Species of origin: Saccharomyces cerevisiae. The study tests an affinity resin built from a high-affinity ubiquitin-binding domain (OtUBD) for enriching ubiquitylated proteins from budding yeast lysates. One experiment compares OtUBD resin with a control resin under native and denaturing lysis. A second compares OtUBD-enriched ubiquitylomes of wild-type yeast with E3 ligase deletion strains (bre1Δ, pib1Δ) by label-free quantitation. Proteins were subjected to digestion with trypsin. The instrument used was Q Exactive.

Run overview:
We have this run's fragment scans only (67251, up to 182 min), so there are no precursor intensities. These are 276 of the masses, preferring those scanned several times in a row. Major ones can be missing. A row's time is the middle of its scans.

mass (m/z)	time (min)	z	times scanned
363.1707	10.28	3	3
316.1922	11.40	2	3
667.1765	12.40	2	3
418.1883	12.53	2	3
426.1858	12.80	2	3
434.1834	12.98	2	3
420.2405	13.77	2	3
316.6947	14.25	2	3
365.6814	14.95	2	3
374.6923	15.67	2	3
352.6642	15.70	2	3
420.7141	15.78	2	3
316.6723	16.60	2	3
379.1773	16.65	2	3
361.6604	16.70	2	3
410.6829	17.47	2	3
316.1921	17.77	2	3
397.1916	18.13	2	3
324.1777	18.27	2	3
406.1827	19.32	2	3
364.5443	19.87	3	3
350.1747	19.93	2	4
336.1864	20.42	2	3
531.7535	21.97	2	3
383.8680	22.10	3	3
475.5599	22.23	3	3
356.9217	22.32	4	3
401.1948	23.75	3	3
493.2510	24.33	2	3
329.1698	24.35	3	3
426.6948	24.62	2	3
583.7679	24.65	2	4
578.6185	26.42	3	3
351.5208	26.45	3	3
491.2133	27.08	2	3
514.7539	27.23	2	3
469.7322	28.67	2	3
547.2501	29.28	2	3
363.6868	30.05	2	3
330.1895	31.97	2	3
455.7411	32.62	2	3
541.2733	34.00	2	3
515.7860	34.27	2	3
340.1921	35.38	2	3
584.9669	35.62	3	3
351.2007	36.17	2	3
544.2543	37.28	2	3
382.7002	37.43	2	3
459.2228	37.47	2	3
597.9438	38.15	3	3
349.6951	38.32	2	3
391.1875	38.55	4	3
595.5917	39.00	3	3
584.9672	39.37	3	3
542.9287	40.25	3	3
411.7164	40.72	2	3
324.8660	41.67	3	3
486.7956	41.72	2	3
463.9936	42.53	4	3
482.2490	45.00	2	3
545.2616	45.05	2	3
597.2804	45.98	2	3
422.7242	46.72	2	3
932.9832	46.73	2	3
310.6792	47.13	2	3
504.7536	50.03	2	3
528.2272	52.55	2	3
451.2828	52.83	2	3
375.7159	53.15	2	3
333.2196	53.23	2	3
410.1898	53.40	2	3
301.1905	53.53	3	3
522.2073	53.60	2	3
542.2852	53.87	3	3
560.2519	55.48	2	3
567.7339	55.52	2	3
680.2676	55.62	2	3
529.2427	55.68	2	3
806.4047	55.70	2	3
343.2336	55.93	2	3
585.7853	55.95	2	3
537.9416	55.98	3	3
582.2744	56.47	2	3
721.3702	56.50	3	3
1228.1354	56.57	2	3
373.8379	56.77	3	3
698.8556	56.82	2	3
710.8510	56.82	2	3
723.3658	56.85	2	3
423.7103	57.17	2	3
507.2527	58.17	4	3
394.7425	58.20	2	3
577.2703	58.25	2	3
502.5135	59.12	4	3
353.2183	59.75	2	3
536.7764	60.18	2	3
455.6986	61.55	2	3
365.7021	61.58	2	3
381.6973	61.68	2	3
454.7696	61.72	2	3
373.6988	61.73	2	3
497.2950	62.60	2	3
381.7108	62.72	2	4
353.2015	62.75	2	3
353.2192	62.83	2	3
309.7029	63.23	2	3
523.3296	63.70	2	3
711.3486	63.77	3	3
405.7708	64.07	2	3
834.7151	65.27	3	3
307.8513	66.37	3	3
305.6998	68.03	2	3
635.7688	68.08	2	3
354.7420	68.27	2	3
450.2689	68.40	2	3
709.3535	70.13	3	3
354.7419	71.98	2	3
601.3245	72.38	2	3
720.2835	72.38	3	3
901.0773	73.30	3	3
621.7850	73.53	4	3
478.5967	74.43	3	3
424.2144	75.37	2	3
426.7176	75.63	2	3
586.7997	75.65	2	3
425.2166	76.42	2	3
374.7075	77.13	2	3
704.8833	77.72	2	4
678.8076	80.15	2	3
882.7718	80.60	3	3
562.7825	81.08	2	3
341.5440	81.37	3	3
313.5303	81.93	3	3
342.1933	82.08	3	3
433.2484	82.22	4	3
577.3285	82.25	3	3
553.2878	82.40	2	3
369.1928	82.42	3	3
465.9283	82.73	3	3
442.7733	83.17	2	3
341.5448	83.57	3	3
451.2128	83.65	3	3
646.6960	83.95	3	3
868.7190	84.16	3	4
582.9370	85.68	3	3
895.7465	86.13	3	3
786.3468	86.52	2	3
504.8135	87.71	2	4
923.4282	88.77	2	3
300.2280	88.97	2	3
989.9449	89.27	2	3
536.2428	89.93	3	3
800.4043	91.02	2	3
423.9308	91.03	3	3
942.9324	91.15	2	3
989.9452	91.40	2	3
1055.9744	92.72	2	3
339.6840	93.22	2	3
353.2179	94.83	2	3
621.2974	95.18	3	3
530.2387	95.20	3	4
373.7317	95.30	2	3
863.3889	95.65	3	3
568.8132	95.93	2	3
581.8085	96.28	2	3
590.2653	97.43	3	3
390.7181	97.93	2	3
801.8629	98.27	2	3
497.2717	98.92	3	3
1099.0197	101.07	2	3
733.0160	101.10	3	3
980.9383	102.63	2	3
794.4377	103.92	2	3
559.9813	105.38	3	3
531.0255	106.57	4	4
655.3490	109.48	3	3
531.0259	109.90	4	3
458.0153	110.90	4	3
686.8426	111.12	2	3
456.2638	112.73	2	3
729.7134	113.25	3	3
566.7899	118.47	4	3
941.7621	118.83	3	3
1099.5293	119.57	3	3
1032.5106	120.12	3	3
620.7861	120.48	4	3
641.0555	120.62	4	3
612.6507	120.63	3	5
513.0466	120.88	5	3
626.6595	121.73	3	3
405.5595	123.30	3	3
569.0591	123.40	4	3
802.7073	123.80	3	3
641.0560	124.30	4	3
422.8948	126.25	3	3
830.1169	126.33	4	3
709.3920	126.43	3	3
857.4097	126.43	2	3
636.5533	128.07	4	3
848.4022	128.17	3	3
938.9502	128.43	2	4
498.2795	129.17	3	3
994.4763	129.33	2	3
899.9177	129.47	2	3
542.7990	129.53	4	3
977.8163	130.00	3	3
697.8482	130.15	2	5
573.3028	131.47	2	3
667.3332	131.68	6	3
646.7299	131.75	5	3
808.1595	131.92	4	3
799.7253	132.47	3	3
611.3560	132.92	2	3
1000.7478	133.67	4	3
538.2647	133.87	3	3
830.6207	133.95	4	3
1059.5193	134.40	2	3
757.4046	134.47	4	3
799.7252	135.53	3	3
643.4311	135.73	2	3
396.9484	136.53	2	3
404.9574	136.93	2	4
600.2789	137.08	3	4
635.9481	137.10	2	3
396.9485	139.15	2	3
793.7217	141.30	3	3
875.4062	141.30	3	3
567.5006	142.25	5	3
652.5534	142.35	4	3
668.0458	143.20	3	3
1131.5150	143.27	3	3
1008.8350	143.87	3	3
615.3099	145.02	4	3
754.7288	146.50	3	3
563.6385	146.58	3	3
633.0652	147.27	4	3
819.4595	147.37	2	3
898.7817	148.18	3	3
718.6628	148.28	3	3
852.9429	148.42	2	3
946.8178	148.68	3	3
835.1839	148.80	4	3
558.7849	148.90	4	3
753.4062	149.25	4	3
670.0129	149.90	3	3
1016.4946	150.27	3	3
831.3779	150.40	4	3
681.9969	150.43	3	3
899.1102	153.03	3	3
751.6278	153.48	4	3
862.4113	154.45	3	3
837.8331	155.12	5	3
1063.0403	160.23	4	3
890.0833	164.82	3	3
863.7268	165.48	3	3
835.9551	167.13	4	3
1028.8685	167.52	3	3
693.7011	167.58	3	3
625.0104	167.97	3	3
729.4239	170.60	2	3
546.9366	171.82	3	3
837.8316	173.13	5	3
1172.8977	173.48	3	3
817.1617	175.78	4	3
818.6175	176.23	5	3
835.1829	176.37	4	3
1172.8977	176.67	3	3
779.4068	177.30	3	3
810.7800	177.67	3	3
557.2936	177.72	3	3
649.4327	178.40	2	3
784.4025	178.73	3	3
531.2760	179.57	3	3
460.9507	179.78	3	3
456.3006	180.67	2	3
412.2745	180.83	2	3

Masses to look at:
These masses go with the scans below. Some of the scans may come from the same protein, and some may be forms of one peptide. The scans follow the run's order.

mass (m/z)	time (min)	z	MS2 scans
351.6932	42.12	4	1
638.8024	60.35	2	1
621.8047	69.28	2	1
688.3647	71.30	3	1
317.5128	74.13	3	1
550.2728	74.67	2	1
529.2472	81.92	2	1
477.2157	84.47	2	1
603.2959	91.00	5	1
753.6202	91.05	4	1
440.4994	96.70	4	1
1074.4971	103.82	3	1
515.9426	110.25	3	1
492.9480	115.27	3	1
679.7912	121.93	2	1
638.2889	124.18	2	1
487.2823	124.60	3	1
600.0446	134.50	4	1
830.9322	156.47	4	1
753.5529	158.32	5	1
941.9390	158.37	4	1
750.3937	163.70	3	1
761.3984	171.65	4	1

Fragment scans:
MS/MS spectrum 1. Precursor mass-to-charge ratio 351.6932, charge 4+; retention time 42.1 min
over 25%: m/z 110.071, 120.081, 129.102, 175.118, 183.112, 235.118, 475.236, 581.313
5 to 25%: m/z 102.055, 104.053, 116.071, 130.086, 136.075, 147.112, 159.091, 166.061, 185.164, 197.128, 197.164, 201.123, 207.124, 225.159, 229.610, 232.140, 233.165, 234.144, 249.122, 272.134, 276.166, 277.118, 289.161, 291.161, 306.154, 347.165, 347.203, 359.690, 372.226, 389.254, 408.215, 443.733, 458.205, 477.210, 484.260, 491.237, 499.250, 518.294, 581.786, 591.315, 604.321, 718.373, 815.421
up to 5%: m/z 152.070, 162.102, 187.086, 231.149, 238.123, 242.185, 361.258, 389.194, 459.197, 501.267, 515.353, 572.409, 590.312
ID: KIFEAPHPHATR, 99%
Assigned peaks:
E immonium: 102.055
H immonium: 110.071
F immonium: 120.081
y1: 175.118
b2-NH3: 225.159
b2: 242.185
y2: 276.166
y5(2+): 291.161
int. APH: 306.154
y3: 347.203
y6(2+): 359.690
a3: 361.258
b3-NH3: 372.226
b3: 389.254
y7(2+): 408.215
y8(2+): 443.733
y4: 484.260
y9-H2O(2+): 499.250
b4-NH3: 501.267
b4: 518.294
y5: 581.313
y10(2+): 581.786
y6: 718.373
y7: 815.421

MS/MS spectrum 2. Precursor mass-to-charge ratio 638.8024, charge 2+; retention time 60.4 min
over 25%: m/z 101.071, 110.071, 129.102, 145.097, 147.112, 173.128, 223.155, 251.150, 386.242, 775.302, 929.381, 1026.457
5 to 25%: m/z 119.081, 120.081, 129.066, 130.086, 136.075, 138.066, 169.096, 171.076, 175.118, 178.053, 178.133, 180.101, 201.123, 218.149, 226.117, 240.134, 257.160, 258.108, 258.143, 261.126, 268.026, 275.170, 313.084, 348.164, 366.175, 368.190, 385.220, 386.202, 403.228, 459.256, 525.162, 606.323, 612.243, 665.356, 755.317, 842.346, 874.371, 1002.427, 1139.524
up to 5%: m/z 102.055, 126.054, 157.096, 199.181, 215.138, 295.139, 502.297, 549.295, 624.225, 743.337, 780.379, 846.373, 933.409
ID: HLDMDYVQQK, 99%
Assigned peaks:
Q immonium: 101.071
H immonium: 110.071
y1-H2O: 129.102
y1-NH3: 130.086
Y immonium: 136.075
y1: 147.112
a2: 223.155
b2: 251.150
y2-H2O: 257.160
y2-NH3: 258.143
y2: 275.170
b3-H2O: 348.164
b3: 366.175
y3-H2O: 385.220
y3-NH3: 386.202
y3: 403.228
y4: 502.297
int. DMDY: 525.162
b5: 612.243
y5: 665.356
b6: 775.302
y6: 780.379
a7: 846.373
b7: 874.371
b8: 1002.427
y8: 1026.457
y9: 1139.524

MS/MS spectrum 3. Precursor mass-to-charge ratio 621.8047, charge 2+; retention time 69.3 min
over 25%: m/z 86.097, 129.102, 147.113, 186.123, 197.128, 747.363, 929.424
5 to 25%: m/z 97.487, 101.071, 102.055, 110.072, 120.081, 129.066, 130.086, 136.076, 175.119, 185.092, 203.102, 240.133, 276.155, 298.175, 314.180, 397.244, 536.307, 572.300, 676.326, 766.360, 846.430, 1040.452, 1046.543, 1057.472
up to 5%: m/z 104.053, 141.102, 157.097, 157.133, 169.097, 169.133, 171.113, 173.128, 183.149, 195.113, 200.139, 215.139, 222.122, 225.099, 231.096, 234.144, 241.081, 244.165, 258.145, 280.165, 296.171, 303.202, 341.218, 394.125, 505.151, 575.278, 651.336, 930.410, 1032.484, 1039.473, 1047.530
ID: GKQYDDFLEK, 99%
Assigned peaks:
L/I immonium: 86.097
Q immonium: 101.071
E immonium: 102.055
F immonium: 120.081
y1-H2O: 129.102
y1-NH3: 130.086
Y immonium: 136.076
y1: 147.113
b2-NH3: 169.097
b2: 186.123
y2-H2O: 258.145
y2: 276.155
b3-H2O: 296.171
b3: 314.180
int. YDD: 394.125
y4: 536.307
y5: 651.336
y6: 766.360
y7: 929.424
y8-H2O: 1039.473
y8-NH3: 1040.452
y8: 1057.472

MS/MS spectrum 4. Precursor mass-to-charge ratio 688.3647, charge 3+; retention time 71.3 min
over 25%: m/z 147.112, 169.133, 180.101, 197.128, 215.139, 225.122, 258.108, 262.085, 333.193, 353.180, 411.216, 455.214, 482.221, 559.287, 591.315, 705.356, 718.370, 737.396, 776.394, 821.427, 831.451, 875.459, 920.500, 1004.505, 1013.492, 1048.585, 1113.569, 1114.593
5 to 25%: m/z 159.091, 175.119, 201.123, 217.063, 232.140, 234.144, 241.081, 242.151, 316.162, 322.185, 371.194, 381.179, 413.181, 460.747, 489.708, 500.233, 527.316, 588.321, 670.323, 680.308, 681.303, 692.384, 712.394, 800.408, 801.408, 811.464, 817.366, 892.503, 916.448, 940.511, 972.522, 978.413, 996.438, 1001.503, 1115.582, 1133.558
ID: LREHGVEVKPVEEPEWK picked at isotope +2, 99%
Assigned peaks:
y1: 147.112
W immonium: 159.091
y2-NH3: 316.162
y2: 333.193
b7(2+): 411.216
int. PEW: 413.181
int. PVEE: 455.214
b8(2+): 460.747
y4: 559.287
y5-H2O: 670.323
b6: 692.384
y6: 817.366
b7: 821.427
a8: 892.503
y7: 916.448
b8: 920.500
y8: 1013.492
b9: 1048.585

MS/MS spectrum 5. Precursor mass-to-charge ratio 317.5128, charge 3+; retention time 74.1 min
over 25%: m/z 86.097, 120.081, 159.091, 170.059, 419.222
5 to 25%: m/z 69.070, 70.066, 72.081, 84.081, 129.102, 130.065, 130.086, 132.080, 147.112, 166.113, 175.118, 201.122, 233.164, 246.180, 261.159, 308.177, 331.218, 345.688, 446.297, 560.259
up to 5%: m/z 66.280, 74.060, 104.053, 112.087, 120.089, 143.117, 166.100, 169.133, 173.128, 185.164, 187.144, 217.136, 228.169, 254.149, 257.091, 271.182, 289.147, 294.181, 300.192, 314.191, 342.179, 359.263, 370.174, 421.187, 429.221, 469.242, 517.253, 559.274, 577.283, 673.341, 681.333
ID: IFLMDRR, 99%
Assigned peaks:
L/I immonium: 86.097
M immonium: 104.053
R-NH3 immonium: 112.087
F immonium: 120.081
y2(2+): 166.113
y1: 175.118
a2: 233.164
b2: 261.159
y4(2+): 289.147
y2-NH3: 314.191
y2: 331.218
y5(2+): 345.688
y6(2+): 419.222
y3-NH3: 429.221
y4-H2O: 559.274
y4-NH3: 560.259
y4: 577.283
y5-NH3: 673.341

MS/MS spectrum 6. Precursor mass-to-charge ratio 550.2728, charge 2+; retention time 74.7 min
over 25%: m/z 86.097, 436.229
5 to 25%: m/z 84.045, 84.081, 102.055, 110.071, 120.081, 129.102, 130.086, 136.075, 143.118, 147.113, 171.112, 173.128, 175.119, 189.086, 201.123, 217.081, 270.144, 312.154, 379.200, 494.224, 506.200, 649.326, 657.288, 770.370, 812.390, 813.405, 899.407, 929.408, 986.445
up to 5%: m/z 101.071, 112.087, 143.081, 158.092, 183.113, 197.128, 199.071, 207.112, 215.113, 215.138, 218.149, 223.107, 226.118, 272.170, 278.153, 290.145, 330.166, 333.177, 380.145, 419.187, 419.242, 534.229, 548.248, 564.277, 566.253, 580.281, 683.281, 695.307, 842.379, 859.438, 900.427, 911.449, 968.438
ID: ISELYDTMK, 99%
Assigned peaks:
E-H2O immonium: 84.045
K-NH3 immonium: 84.081
L/I immonium: 86.097
E immonium: 102.055
y1-H2O: 129.102
y1-NH3: 130.086
Y immonium: 136.075
y1: 147.113
a2: 173.128
b2-H2O: 183.113
int. SE-CO: 189.086
int. SE-H2O: 199.071
b2: 201.123
int. SE: 217.081
y2: 278.153
b3-H2O: 312.154
b3: 330.166
y3: 379.200
int. YDT: 380.145
y4: 494.224
y5: 657.288
y6: 770.370
y7: 899.407
y8-H2O: 968.438
y8: 986.445

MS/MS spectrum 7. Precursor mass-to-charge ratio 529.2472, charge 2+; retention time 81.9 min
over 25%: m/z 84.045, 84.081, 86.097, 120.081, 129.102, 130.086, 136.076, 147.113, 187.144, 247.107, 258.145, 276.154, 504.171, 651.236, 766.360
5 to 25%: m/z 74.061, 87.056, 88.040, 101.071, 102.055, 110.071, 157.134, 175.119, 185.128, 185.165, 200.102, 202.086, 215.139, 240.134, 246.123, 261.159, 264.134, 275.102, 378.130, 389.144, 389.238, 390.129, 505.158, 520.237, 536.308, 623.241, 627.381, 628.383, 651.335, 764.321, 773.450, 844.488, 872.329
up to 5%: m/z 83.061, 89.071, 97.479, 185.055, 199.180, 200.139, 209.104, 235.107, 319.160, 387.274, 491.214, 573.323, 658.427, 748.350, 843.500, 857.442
Relative to scan 3, this peptide measures about 185.12 Da lighter. The peaks in common include scan 3's y1, y2, y4, y5 and y6.
ID: QYDDFLEK, 99%
Assigned peaks:
E-H2O immonium: 84.045
K-NH3 immonium: 84.081
L/I immonium: 86.097
D immonium: 88.040
a1: 101.071
E immonium: 102.055
F immonium: 120.081
y1-H2O: 129.102
y1-NH3: 130.086
Y immonium: 136.076
y1: 147.113
y2-H2O: 258.145
int. FL: 261.159
a2: 264.134
b2-NH3: 275.102
y2: 276.154
int. DDF: 378.130
b3-H2O: 389.144
y3: 389.238
b3-NH3: 390.129
int. DDFL: 491.214
b4-H2O: 504.171
b4-NH3: 505.158
p-H2O(2+): 520.237
y4: 536.308
b5-H2O: 651.236
y5: 651.335
y6-H2O: 748.350
b6-H2O: 764.321
y6: 766.360

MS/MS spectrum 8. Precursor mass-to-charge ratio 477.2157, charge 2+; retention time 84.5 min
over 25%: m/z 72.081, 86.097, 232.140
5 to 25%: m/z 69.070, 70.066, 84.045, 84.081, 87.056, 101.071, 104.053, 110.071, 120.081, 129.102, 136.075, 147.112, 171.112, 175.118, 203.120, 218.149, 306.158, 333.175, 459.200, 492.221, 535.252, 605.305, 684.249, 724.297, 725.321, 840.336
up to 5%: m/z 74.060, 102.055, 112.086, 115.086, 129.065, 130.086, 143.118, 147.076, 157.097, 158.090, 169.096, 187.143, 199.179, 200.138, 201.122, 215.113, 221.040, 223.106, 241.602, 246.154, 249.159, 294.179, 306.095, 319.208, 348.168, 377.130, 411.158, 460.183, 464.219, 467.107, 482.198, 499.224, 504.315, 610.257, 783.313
ID: IGVC[Methylthio]AMDAK, 99%
Assigned peaks:
V immonium: 72.081
K-NH3 immonium: 84.081
L/I immonium: 86.097
M immonium: 104.053
y1-H2O: 129.102
y1-NH3: 130.086
a2: 143.118
y1: 147.112
int. GV: 157.097
b2: 171.112
y2-H2O: 200.138
y2-NH3: 201.122
y2: 218.149
int. C[Methylthio]A: 221.040
int. GVC[Methylthio]: 306.095
y3: 333.175
int. GVC[Methylthio]A: 377.130
y4: 464.219
int. C[Methylthio]AMD: 467.107
y5: 535.252
y6: 684.249
y7: 783.313
y8: 840.336

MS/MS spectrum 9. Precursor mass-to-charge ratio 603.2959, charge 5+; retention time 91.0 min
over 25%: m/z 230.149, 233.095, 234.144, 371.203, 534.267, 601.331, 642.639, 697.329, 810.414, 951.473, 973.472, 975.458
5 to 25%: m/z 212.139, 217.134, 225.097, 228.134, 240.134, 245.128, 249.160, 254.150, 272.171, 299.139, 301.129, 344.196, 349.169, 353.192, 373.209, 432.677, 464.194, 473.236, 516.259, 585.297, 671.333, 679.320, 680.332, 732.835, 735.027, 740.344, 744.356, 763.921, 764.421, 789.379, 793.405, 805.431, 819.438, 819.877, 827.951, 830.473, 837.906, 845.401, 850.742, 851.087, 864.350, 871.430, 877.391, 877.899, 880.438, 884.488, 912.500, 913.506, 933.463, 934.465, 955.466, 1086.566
ID: TMTKPFVEKPVDGEDHNIYIYYHSK picked at isotope +1, 90%
Assigned peaks:
int. TK-H2O: 212.139
int. PF-CO: 217.134
int. HS: 225.097
int. NI: 228.134
int. TK: 230.149
b2: 233.095
y2: 234.144
int. PF: 245.128
int. YH: 301.129
int. PFV: 344.196
y5(2+): 349.169
y3-H2O: 353.192
y3: 371.203
int. YYH: 464.194
int. PFVE: 473.236
y4-H2O: 516.259
y4: 534.267
int. PFVEK: 601.331
b17(3+): 642.639
y5-H2O: 679.320
b18(3+): 680.332
y5: 697.329
b7: 805.431
y6: 810.414
y13(2+): 819.877
b15(2+): 837.906
y21(3+): 850.742
y14(2+): 877.391
y14(2+) iso1: 877.899
b8: 934.465
y7-H2O: 955.466
y7: 973.472
y16(2+): 975.458
y8: 1086.566

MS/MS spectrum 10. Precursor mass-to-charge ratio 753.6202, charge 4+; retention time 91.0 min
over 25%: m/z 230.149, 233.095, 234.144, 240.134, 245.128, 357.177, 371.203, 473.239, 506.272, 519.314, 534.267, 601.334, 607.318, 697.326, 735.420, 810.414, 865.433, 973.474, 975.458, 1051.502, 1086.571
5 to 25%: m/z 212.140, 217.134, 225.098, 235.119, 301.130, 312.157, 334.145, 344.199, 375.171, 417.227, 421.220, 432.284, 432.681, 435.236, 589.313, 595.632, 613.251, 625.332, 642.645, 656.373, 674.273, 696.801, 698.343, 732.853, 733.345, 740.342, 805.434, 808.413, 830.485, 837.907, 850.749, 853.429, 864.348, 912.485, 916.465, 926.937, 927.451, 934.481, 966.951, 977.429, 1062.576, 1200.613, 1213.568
ID: TMTKPFVEKPVDGEDHNIYIYYHSK, 99%
Assigned peaks:
b2: 233.095
y2: 234.144
int. PVD: 312.157
b3: 334.145
int. PFV: 344.199
y3: 371.203
int. PFVE: 473.239
y4: 534.267
int. PFVEK: 601.334
int. PVDGED: 613.251
b17(3+): 642.645
y5: 697.326
b7: 805.434
y6: 810.414
b15(2+): 837.907
y21(3+): 850.749
b8-H2O: 916.465
y15(2+): 926.937
b8: 934.481
y16-NH3(2+): 966.951
y7: 973.474
y16(2+): 975.458
b9: 1062.576
y8: 1086.571
y9: 1200.613

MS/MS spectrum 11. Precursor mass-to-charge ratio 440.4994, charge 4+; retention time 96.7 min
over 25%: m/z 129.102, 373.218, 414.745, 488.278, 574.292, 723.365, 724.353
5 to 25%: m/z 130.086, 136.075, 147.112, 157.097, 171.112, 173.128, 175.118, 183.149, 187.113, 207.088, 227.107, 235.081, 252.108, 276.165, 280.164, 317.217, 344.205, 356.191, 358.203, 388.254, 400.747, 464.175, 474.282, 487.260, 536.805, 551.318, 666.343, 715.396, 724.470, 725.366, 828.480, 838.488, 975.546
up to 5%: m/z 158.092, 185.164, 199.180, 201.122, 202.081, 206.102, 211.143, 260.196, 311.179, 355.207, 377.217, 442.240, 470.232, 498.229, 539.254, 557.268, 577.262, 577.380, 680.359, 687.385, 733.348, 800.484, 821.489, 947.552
ID: HNPRPIIFPLSNPTR, 99%
Assigned peaks:
y1-NH3: 158.092
int. LS-CO: 173.128
y1: 175.118
int. PI-CO: 183.149
y3(2+): 187.113
int. LS: 201.122
int. SN: 202.081
int. PI: 211.143
b2-NH3: 235.081
b2: 252.108
y2: 276.165
y3-H2O: 355.207
y3-NH3: 356.191
b6(2+): 358.203
y3: 373.218
b7(2+): 414.745
y4-NH3: 470.232
y4: 487.260
b8(2+): 488.278
b9(2+): 536.805
y5-NH3: 557.268
y5: 574.292
int. PRPII: 577.380
b6: 715.396
a7: 800.484
b7: 828.480
a8: 947.552
b8: 975.546

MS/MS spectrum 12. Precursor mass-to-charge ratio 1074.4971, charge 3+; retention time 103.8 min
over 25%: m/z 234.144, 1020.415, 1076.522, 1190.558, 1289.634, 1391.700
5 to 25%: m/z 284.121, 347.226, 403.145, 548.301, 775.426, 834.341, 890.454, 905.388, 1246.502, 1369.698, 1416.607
ID: ADSESKSEADPEGLSNSNIVNDADNINSISK picked at isotope +1, 85%
Assigned peaks:
y2: 234.144
int. ADP: 284.121
y3: 347.226
b4: 403.145
y5: 548.301
y7: 775.426
b8: 834.341
y8: 890.454
b9: 905.388
b10: 1020.415
y10: 1076.522
y11: 1190.558
b12: 1246.502
y12: 1289.634
b14: 1416.607

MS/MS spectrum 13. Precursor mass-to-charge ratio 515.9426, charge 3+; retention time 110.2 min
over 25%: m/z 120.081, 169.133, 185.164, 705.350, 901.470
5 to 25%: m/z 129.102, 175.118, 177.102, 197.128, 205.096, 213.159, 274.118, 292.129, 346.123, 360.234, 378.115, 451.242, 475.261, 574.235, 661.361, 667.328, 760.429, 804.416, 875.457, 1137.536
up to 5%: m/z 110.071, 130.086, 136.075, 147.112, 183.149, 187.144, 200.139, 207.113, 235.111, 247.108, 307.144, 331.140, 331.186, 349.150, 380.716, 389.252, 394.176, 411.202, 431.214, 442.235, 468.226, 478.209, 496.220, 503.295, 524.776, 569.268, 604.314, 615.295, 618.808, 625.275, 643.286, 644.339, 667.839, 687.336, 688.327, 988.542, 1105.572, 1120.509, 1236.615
ID: VLPVC[Methylthio]LDVGTNNKK, 99%
Assigned peaks:
y1-H2O: 129.102
y1-NH3: 130.086
y1: 147.112
a2: 185.164
b2: 213.159
y6(2+): 331.186
int. PVC[Methylthio]: 346.123
int. C[Methylthio]LD: 378.115
y7(2+): 380.716
y3: 389.252
y4: 503.295
y10(2+): 569.268
int. PVC[Methylthio]LD: 574.235
y11(2+): 618.808
y6-NH3: 644.339
y6: 661.361
y12(2+): 667.328
y7: 760.429
y8: 875.457
y9: 988.542
y10-NH3: 1120.509
y10: 1137.536
y11: 1236.615

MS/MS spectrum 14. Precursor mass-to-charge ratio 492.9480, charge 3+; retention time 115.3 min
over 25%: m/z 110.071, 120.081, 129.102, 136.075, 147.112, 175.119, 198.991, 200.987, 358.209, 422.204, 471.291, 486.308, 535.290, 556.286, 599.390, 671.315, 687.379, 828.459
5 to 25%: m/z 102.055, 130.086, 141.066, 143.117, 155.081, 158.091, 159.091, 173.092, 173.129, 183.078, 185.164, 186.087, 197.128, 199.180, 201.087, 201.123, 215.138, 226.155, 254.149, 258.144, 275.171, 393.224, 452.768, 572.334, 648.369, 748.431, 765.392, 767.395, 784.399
ID: KPFIINDLIM[Oxidation]QK picked at isotope +1, 99%
Assigned peaks:
F immonium: 120.081
y1-H2O: 129.102
y1-NH3: 130.086
y1: 147.112
b2: 226.155
y2-NH3: 258.144
y2: 275.171
y3-CH4SO: 358.209
y3: 422.204
y4-CH4SO: 471.291
b4: 486.308
y4: 535.290
b5: 599.390
y5: 648.369
b7: 828.459

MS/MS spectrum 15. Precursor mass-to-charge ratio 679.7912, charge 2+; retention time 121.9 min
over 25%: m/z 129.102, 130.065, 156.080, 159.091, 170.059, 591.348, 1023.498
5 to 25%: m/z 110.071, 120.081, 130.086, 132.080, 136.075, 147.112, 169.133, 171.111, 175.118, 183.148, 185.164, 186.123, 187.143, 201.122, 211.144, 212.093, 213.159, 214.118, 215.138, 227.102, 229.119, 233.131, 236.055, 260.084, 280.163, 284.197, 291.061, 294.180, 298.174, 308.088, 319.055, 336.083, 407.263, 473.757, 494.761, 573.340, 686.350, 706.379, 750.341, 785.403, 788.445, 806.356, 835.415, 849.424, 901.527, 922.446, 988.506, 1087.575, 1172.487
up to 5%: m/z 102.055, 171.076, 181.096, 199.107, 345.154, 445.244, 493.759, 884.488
ID: WC[Methylthio]TSEDPSLFK, 99%
Assigned peaks:
E immonium: 102.055
F immonium: 120.081
y1-H2O: 129.102
y1-NH3: 130.086
y1: 147.112
W immonium: 159.091
int. SL: 201.122
int. PSL-H2O: 280.163
y2: 294.180
int. PSL: 298.174
a2: 308.088
b2: 336.083
y3: 407.263
int. PSLF: 445.244
y5-H2O: 573.340
y5: 591.348
y6: 706.379
y7: 835.415
y8: 922.446
y9: 1023.498
y10: 1172.487

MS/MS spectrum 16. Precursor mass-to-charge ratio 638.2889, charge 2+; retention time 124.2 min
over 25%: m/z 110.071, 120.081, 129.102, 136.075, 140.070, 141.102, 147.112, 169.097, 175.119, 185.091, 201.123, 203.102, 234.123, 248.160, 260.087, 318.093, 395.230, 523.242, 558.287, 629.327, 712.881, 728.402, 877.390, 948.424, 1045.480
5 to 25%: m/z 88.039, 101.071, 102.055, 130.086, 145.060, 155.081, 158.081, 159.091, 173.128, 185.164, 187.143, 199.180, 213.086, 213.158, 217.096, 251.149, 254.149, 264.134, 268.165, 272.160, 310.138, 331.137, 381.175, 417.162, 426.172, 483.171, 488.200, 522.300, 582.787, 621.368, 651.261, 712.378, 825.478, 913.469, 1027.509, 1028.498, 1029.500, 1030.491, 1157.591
ID: ETPAC[Methylthio]VAYFTK, 99%
Assigned peaks:
a1: 102.055
F immonium: 120.081
y1-H2O: 129.102
y1-NH3: 130.086
Y immonium: 136.075
int. PA-CO: 141.102
y1: 147.112
int. PA: 169.097
a2: 203.102
b2-H2O: 213.086
y2: 248.160
b3-H2O: 310.138
int. PAC[Methylthio]: 318.093
b4-H2O: 381.175
y3: 395.230
int. PAC[Methylthio]V: 417.162
int. C[Methylthio]VAY: 483.171
int. PAC[Methylthio]VA: 488.200
y9(2+): 523.242
y4: 558.287
y5: 629.327
int. PAC[Methylthio]VAY: 651.261
y6: 728.402
y7: 877.390
y8: 948.424
y9: 1045.480

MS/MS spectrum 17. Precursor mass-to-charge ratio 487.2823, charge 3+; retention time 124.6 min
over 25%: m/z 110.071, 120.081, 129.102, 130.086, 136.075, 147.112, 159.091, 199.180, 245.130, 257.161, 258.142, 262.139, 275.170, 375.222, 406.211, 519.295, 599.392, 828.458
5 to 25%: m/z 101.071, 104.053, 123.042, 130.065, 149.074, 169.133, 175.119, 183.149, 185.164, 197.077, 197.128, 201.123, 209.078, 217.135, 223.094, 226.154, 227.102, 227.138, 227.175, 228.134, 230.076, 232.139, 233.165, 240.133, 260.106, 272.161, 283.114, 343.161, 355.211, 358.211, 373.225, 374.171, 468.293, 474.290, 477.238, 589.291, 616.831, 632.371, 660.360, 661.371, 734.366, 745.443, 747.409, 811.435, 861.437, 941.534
ID: KPFIINDLIMQK, 99%
Assigned peaks:
Q immonium: 101.071
M immonium: 104.053
F immonium: 120.081
y1-H2O: 129.102
y1-NH3: 130.086
y1: 147.112
int. II-CO: 199.180
b2: 226.154
int. II: 227.175
int. IN: 228.134
int. ND: 230.076
int. PF: 245.130
y2-H2O: 257.161
y2-NH3: 258.142
int. MQ: 260.106
y2: 275.170
int. IND: 343.161
b3-H2O: 355.211
int. PFI: 358.211
b3: 373.225
y3: 406.211
b4-H2O: 468.293
y4: 519.295
b5: 599.392
y5: 632.371
y6: 747.409
b7-NH3: 811.435
b7: 828.458
y7: 861.437
b8: 941.534

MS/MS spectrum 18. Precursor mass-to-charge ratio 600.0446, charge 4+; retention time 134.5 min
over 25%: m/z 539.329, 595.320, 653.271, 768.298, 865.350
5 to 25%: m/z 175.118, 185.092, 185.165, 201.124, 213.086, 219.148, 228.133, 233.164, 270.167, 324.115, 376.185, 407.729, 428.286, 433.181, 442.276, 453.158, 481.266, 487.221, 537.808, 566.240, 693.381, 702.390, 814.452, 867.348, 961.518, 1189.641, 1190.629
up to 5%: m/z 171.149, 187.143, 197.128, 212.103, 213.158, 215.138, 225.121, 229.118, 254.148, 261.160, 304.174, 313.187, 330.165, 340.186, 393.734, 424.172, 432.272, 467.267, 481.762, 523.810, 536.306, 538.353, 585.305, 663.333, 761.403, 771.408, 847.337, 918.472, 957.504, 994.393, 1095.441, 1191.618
ID: FRKPEGVFLDITEPDSIEC[Methylthio]R, 99%
Assigned peaks:
y1: 175.118
int. PD-CO: 185.092
int. IT-CO: 187.143
int. IT-H2O: 197.128
int. SI: 201.124
int. PD: 213.086
int. IT: 215.138
int. LD: 229.118
int. FL-CO: 233.164
int. FL: 261.160
b2: 304.174
y2: 324.115
int. DIT: 330.165
int. FLD: 376.185
b7(2+): 407.729
y7-H2O(2+): 424.172
b3: 432.272
y7(2+): 433.181
y3: 453.158
b8(2+): 481.266
b9(2+): 537.808
y4: 566.240
b10(2+): 595.320
y5: 653.271
b12-H2O(2+): 693.381
b12(2+): 702.390
y6: 768.298
b7: 814.452
y7-H2O: 847.337
y7: 865.350
b8: 961.518
y8: 994.393
y9: 1095.441
b10: 1189.641

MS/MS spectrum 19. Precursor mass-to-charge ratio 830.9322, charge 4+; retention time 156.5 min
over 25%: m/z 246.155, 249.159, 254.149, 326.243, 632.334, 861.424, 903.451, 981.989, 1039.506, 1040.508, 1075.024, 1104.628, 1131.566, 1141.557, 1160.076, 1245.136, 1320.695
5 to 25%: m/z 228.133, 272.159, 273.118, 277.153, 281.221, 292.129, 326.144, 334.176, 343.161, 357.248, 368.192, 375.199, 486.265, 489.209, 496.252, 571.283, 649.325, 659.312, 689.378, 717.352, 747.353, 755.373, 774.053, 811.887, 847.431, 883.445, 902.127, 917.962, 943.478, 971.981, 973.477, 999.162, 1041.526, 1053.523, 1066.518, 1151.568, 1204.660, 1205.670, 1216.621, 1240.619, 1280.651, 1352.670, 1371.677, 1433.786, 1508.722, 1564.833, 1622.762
ID: VLIYGAGSAGLGIADQIVNHMVTHGVDKEEAR, 99%
Assigned peaks:
int. GLG: 228.133
y2: 246.155
int. IY-CO: 249.159
int. GAGS: 273.118
int. IY: 277.153
int. YGA: 292.129
b3: 326.243
int. IYG: 334.176
y3: 375.199
y10(2+): 571.283
y5: 632.334
y6: 747.353
y14(2+): 811.887
y15(2+): 861.424
y26(3+): 902.127
y8: 903.451
y16(2+): 917.962
y17-NH3(2+): 973.477
y17(2+): 981.989
y29(3+): 999.162
y18(2+): 1039.506
y9: 1040.508
y19-NH3(2+): 1066.518
y19(2+): 1075.024
y20(2+): 1131.566
y10: 1141.557
y21-NH3(2+): 1151.568
y21(2+): 1160.076
y22(2+): 1216.621
y11: 1240.619
y23(2+): 1245.136
y24(2+): 1280.651
y26(2+): 1352.670
y12: 1371.677
y13: 1508.722
y14: 1622.762

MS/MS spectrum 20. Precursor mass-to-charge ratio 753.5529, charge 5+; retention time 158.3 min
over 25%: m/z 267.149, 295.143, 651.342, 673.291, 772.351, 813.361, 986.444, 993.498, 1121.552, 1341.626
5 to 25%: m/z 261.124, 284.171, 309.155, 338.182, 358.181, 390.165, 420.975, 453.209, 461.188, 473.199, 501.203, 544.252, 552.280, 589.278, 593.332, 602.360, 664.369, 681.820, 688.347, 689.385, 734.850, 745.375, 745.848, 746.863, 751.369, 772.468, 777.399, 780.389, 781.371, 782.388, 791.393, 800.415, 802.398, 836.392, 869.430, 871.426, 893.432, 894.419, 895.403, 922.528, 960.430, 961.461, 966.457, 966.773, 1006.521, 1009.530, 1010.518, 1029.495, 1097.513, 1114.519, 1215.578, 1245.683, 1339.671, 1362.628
ID: SLHDVVENVKPTC[Methylthio]LVGC[Methylthio]STQAGAFTQDVVEEMHK, 99%
Assigned peaks:
y2-NH3: 267.149
y2: 284.171
b3: 338.182
b4: 453.209
int. PTC[Methylthio]L: 461.188
y4: 544.252
b5: 552.280
b6: 651.342
y5: 673.291
y11(2+): 681.820
b13(2+): 734.850
y13(2+): 745.848
y6: 772.351
b7: 780.389
y14(2+): 781.371
b14-H2O(2+): 782.388
b14(2+): 791.393
y15-H2O(2+): 836.392
b16(2+): 869.430
y7: 871.426
b8: 894.419
y8: 986.444
b9: 993.498
y9-NH3: 1097.513
y9: 1114.519
y10: 1215.578
y11: 1362.628

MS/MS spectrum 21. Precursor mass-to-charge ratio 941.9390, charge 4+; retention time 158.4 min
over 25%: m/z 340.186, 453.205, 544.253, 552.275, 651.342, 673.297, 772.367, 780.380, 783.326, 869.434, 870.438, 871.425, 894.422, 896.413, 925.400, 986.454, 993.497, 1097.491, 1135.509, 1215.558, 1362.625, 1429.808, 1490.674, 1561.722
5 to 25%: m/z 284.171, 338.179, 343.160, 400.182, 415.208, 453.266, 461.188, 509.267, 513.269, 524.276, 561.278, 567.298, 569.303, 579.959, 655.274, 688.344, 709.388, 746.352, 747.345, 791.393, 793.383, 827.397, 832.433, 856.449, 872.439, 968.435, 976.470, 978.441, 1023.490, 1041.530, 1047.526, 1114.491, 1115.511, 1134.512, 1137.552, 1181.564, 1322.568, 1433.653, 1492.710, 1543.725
ID: SLHDVVENVKPTC[Methylthio]LVGC[Methylthio]STQAGAFTQDVVEEMHK picked at isotope +1, 98%
Assigned peaks:
y2: 284.171
b3: 338.179
int. VEN: 343.160
y3: 415.208
b4: 453.205
int. PTC[Methylthio]L: 461.188
a5: 524.276
y4: 544.253
b5: 552.275
b16(3+): 579.959
b6: 651.342
y5-H2O: 655.274
y5: 673.297
y6: 772.367
b7: 780.380
b14(2+): 791.393
b16(2+): 869.434
y7: 871.425
b8: 894.422
y8-H2O: 968.435
b9-NH3: 976.470
b18-H2O(2+): 978.441
y8: 986.454
b9: 993.497
y9-NH3: 1097.491
y9: 1114.491
y10: 1215.558
y11: 1362.625
y12: 1433.653
y13: 1490.674
y14-H2O: 1543.725
y14: 1561.722

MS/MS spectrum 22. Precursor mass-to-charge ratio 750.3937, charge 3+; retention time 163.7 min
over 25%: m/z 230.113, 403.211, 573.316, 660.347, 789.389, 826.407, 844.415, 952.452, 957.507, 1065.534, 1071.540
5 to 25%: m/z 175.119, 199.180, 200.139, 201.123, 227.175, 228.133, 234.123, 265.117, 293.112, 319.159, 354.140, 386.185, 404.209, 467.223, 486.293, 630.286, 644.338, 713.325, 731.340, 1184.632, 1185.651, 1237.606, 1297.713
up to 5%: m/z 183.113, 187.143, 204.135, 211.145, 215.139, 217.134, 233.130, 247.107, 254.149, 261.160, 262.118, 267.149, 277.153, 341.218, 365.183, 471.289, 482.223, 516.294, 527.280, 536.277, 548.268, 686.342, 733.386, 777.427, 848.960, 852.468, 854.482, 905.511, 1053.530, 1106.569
ID: ESHIYTLLNIIYESGIPMR, 99%
Assigned peaks:
y1: 175.119
int. TL-CO: 187.143
int. LL-CO: 199.180
int. LN-CO: 200.139
int. IP: 211.145
int. TL: 215.139
int. LL: 227.175
int. LN: 228.133
int. YT-H2O: 247.107
int. YT: 265.117
int. IY: 277.153
int. YE: 293.112
int. LLN: 341.218
b3: 354.140
y3-NH3: 386.185
y3: 403.211
b4: 467.223
y4: 516.294
b9(2+): 536.277
y5: 573.316
b5: 630.286
y6: 660.347
b6-H2O: 713.325
b6: 731.340
y7: 789.389
b7-H2O: 826.407
b7: 844.415
y8: 952.452
b8: 957.507
b9-H2O: 1053.530
y9: 1065.534
b9: 1071.540
b10: 1184.632
b11: 1297.713

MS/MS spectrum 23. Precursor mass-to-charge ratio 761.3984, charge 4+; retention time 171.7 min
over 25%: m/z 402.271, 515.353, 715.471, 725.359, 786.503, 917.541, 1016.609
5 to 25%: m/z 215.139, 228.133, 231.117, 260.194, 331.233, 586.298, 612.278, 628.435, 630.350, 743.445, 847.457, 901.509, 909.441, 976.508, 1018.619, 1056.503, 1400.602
ID: YRYELPSFNDDIQGTGAVVMASLIAALK, 99%
Assigned peaks:
int. GAV: 228.133
int. VM: 231.117
y2: 260.194
y3: 331.233
y4: 402.271
y5: 515.353
b4: 612.278
y6: 628.435
y7: 715.471
b5: 725.359
y8: 786.503
b7: 909.441
y9: 917.541
y10: 1016.609
b8: 1056.503
b11: 1400.602

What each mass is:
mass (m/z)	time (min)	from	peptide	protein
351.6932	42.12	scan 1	KIFEAPHPHATR	MAE1
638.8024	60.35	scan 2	HLDMDYVQQK	VIP1
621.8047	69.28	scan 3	GKQYDDFLEK	MAE1
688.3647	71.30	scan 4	LREHGVEVKPVEEPEWK picked at isotope +2	VIP1
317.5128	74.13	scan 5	IFLMDRR	MAE1
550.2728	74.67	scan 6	ISELYDTMK	VIP1
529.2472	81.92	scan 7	QYDDFLEK	MAE1
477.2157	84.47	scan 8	IGVC[Methylthio]AMDAK	VIP1
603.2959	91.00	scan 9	TMTKPFVEKPVDGEDHNIYIYYHSK picked at isotope +1	VIP1
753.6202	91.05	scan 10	TMTKPFVEKPVDGEDHNIYIYYHSK	VIP1
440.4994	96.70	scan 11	HNPRPIIFPLSNPTR	MAE1
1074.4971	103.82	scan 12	ADSESKSEADPEGLSNSNIVNDADNINSISK picked at isotope +1	VIP1
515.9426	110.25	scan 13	VLPVC[Methylthio]LDVGTNNKK	MAE1
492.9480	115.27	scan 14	KPFIINDLIM[Oxidation]QK picked at isotope +1	VIP1
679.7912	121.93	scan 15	WC[Methylthio]TSEDPSLFK	VIP1
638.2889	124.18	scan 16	ETPAC[Methylthio]VAYFTK	VIP1
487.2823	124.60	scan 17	KPFIINDLIMQK	VIP1
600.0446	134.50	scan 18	FRKPEGVFLDITEPDSIEC[Methylthio]R	MAE1
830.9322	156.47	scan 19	VLIYGAGSAGLGIADQIVNHMVTHGVDKEEAR	MAE1
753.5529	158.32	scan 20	SLHDVVENVKPTC[Methylthio]LVGC[Methylthio]STQAGAFTQDVVEEMHK	MAE1
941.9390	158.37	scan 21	SLHDVVENVKPTC[Methylthio]LVGC[Methylthio]STQAGAFTQDVVEEMHK picked at isotope +1	MAE1
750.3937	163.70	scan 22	ESHIYTLLNIIYESGIPMR	VIP1
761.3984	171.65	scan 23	YRYELPSFNDDIQGTGAVVMASLIAALK	MAE1

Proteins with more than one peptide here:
- Scans 1, 3, 5, 7, 11, 13, 18, 19, 20, 21 and 23: 10 peptides of NAD-dependent malic enzyme, mitochondrial (MAE1, P36013). These scans cover residues 76-87, 202-221, 274-287, 304-313, 344-371, 382-413, 416-422 and 454-502 of its 669 residues.
- Scans 2, 4, 6, 8, 9, 10, 12, 14, 15, 16, 17 and 22: 10 peptides of Inositol hexakisphosphate and diphosphoinositol-pentakisphosphate kinase (VIP1, Q06685). These scans cover residues 112-142, 190-198, 262-273, 314-330, 343-367, 792-802, 823-831, 980-1009 and 1077-1086 of its 1146 residues.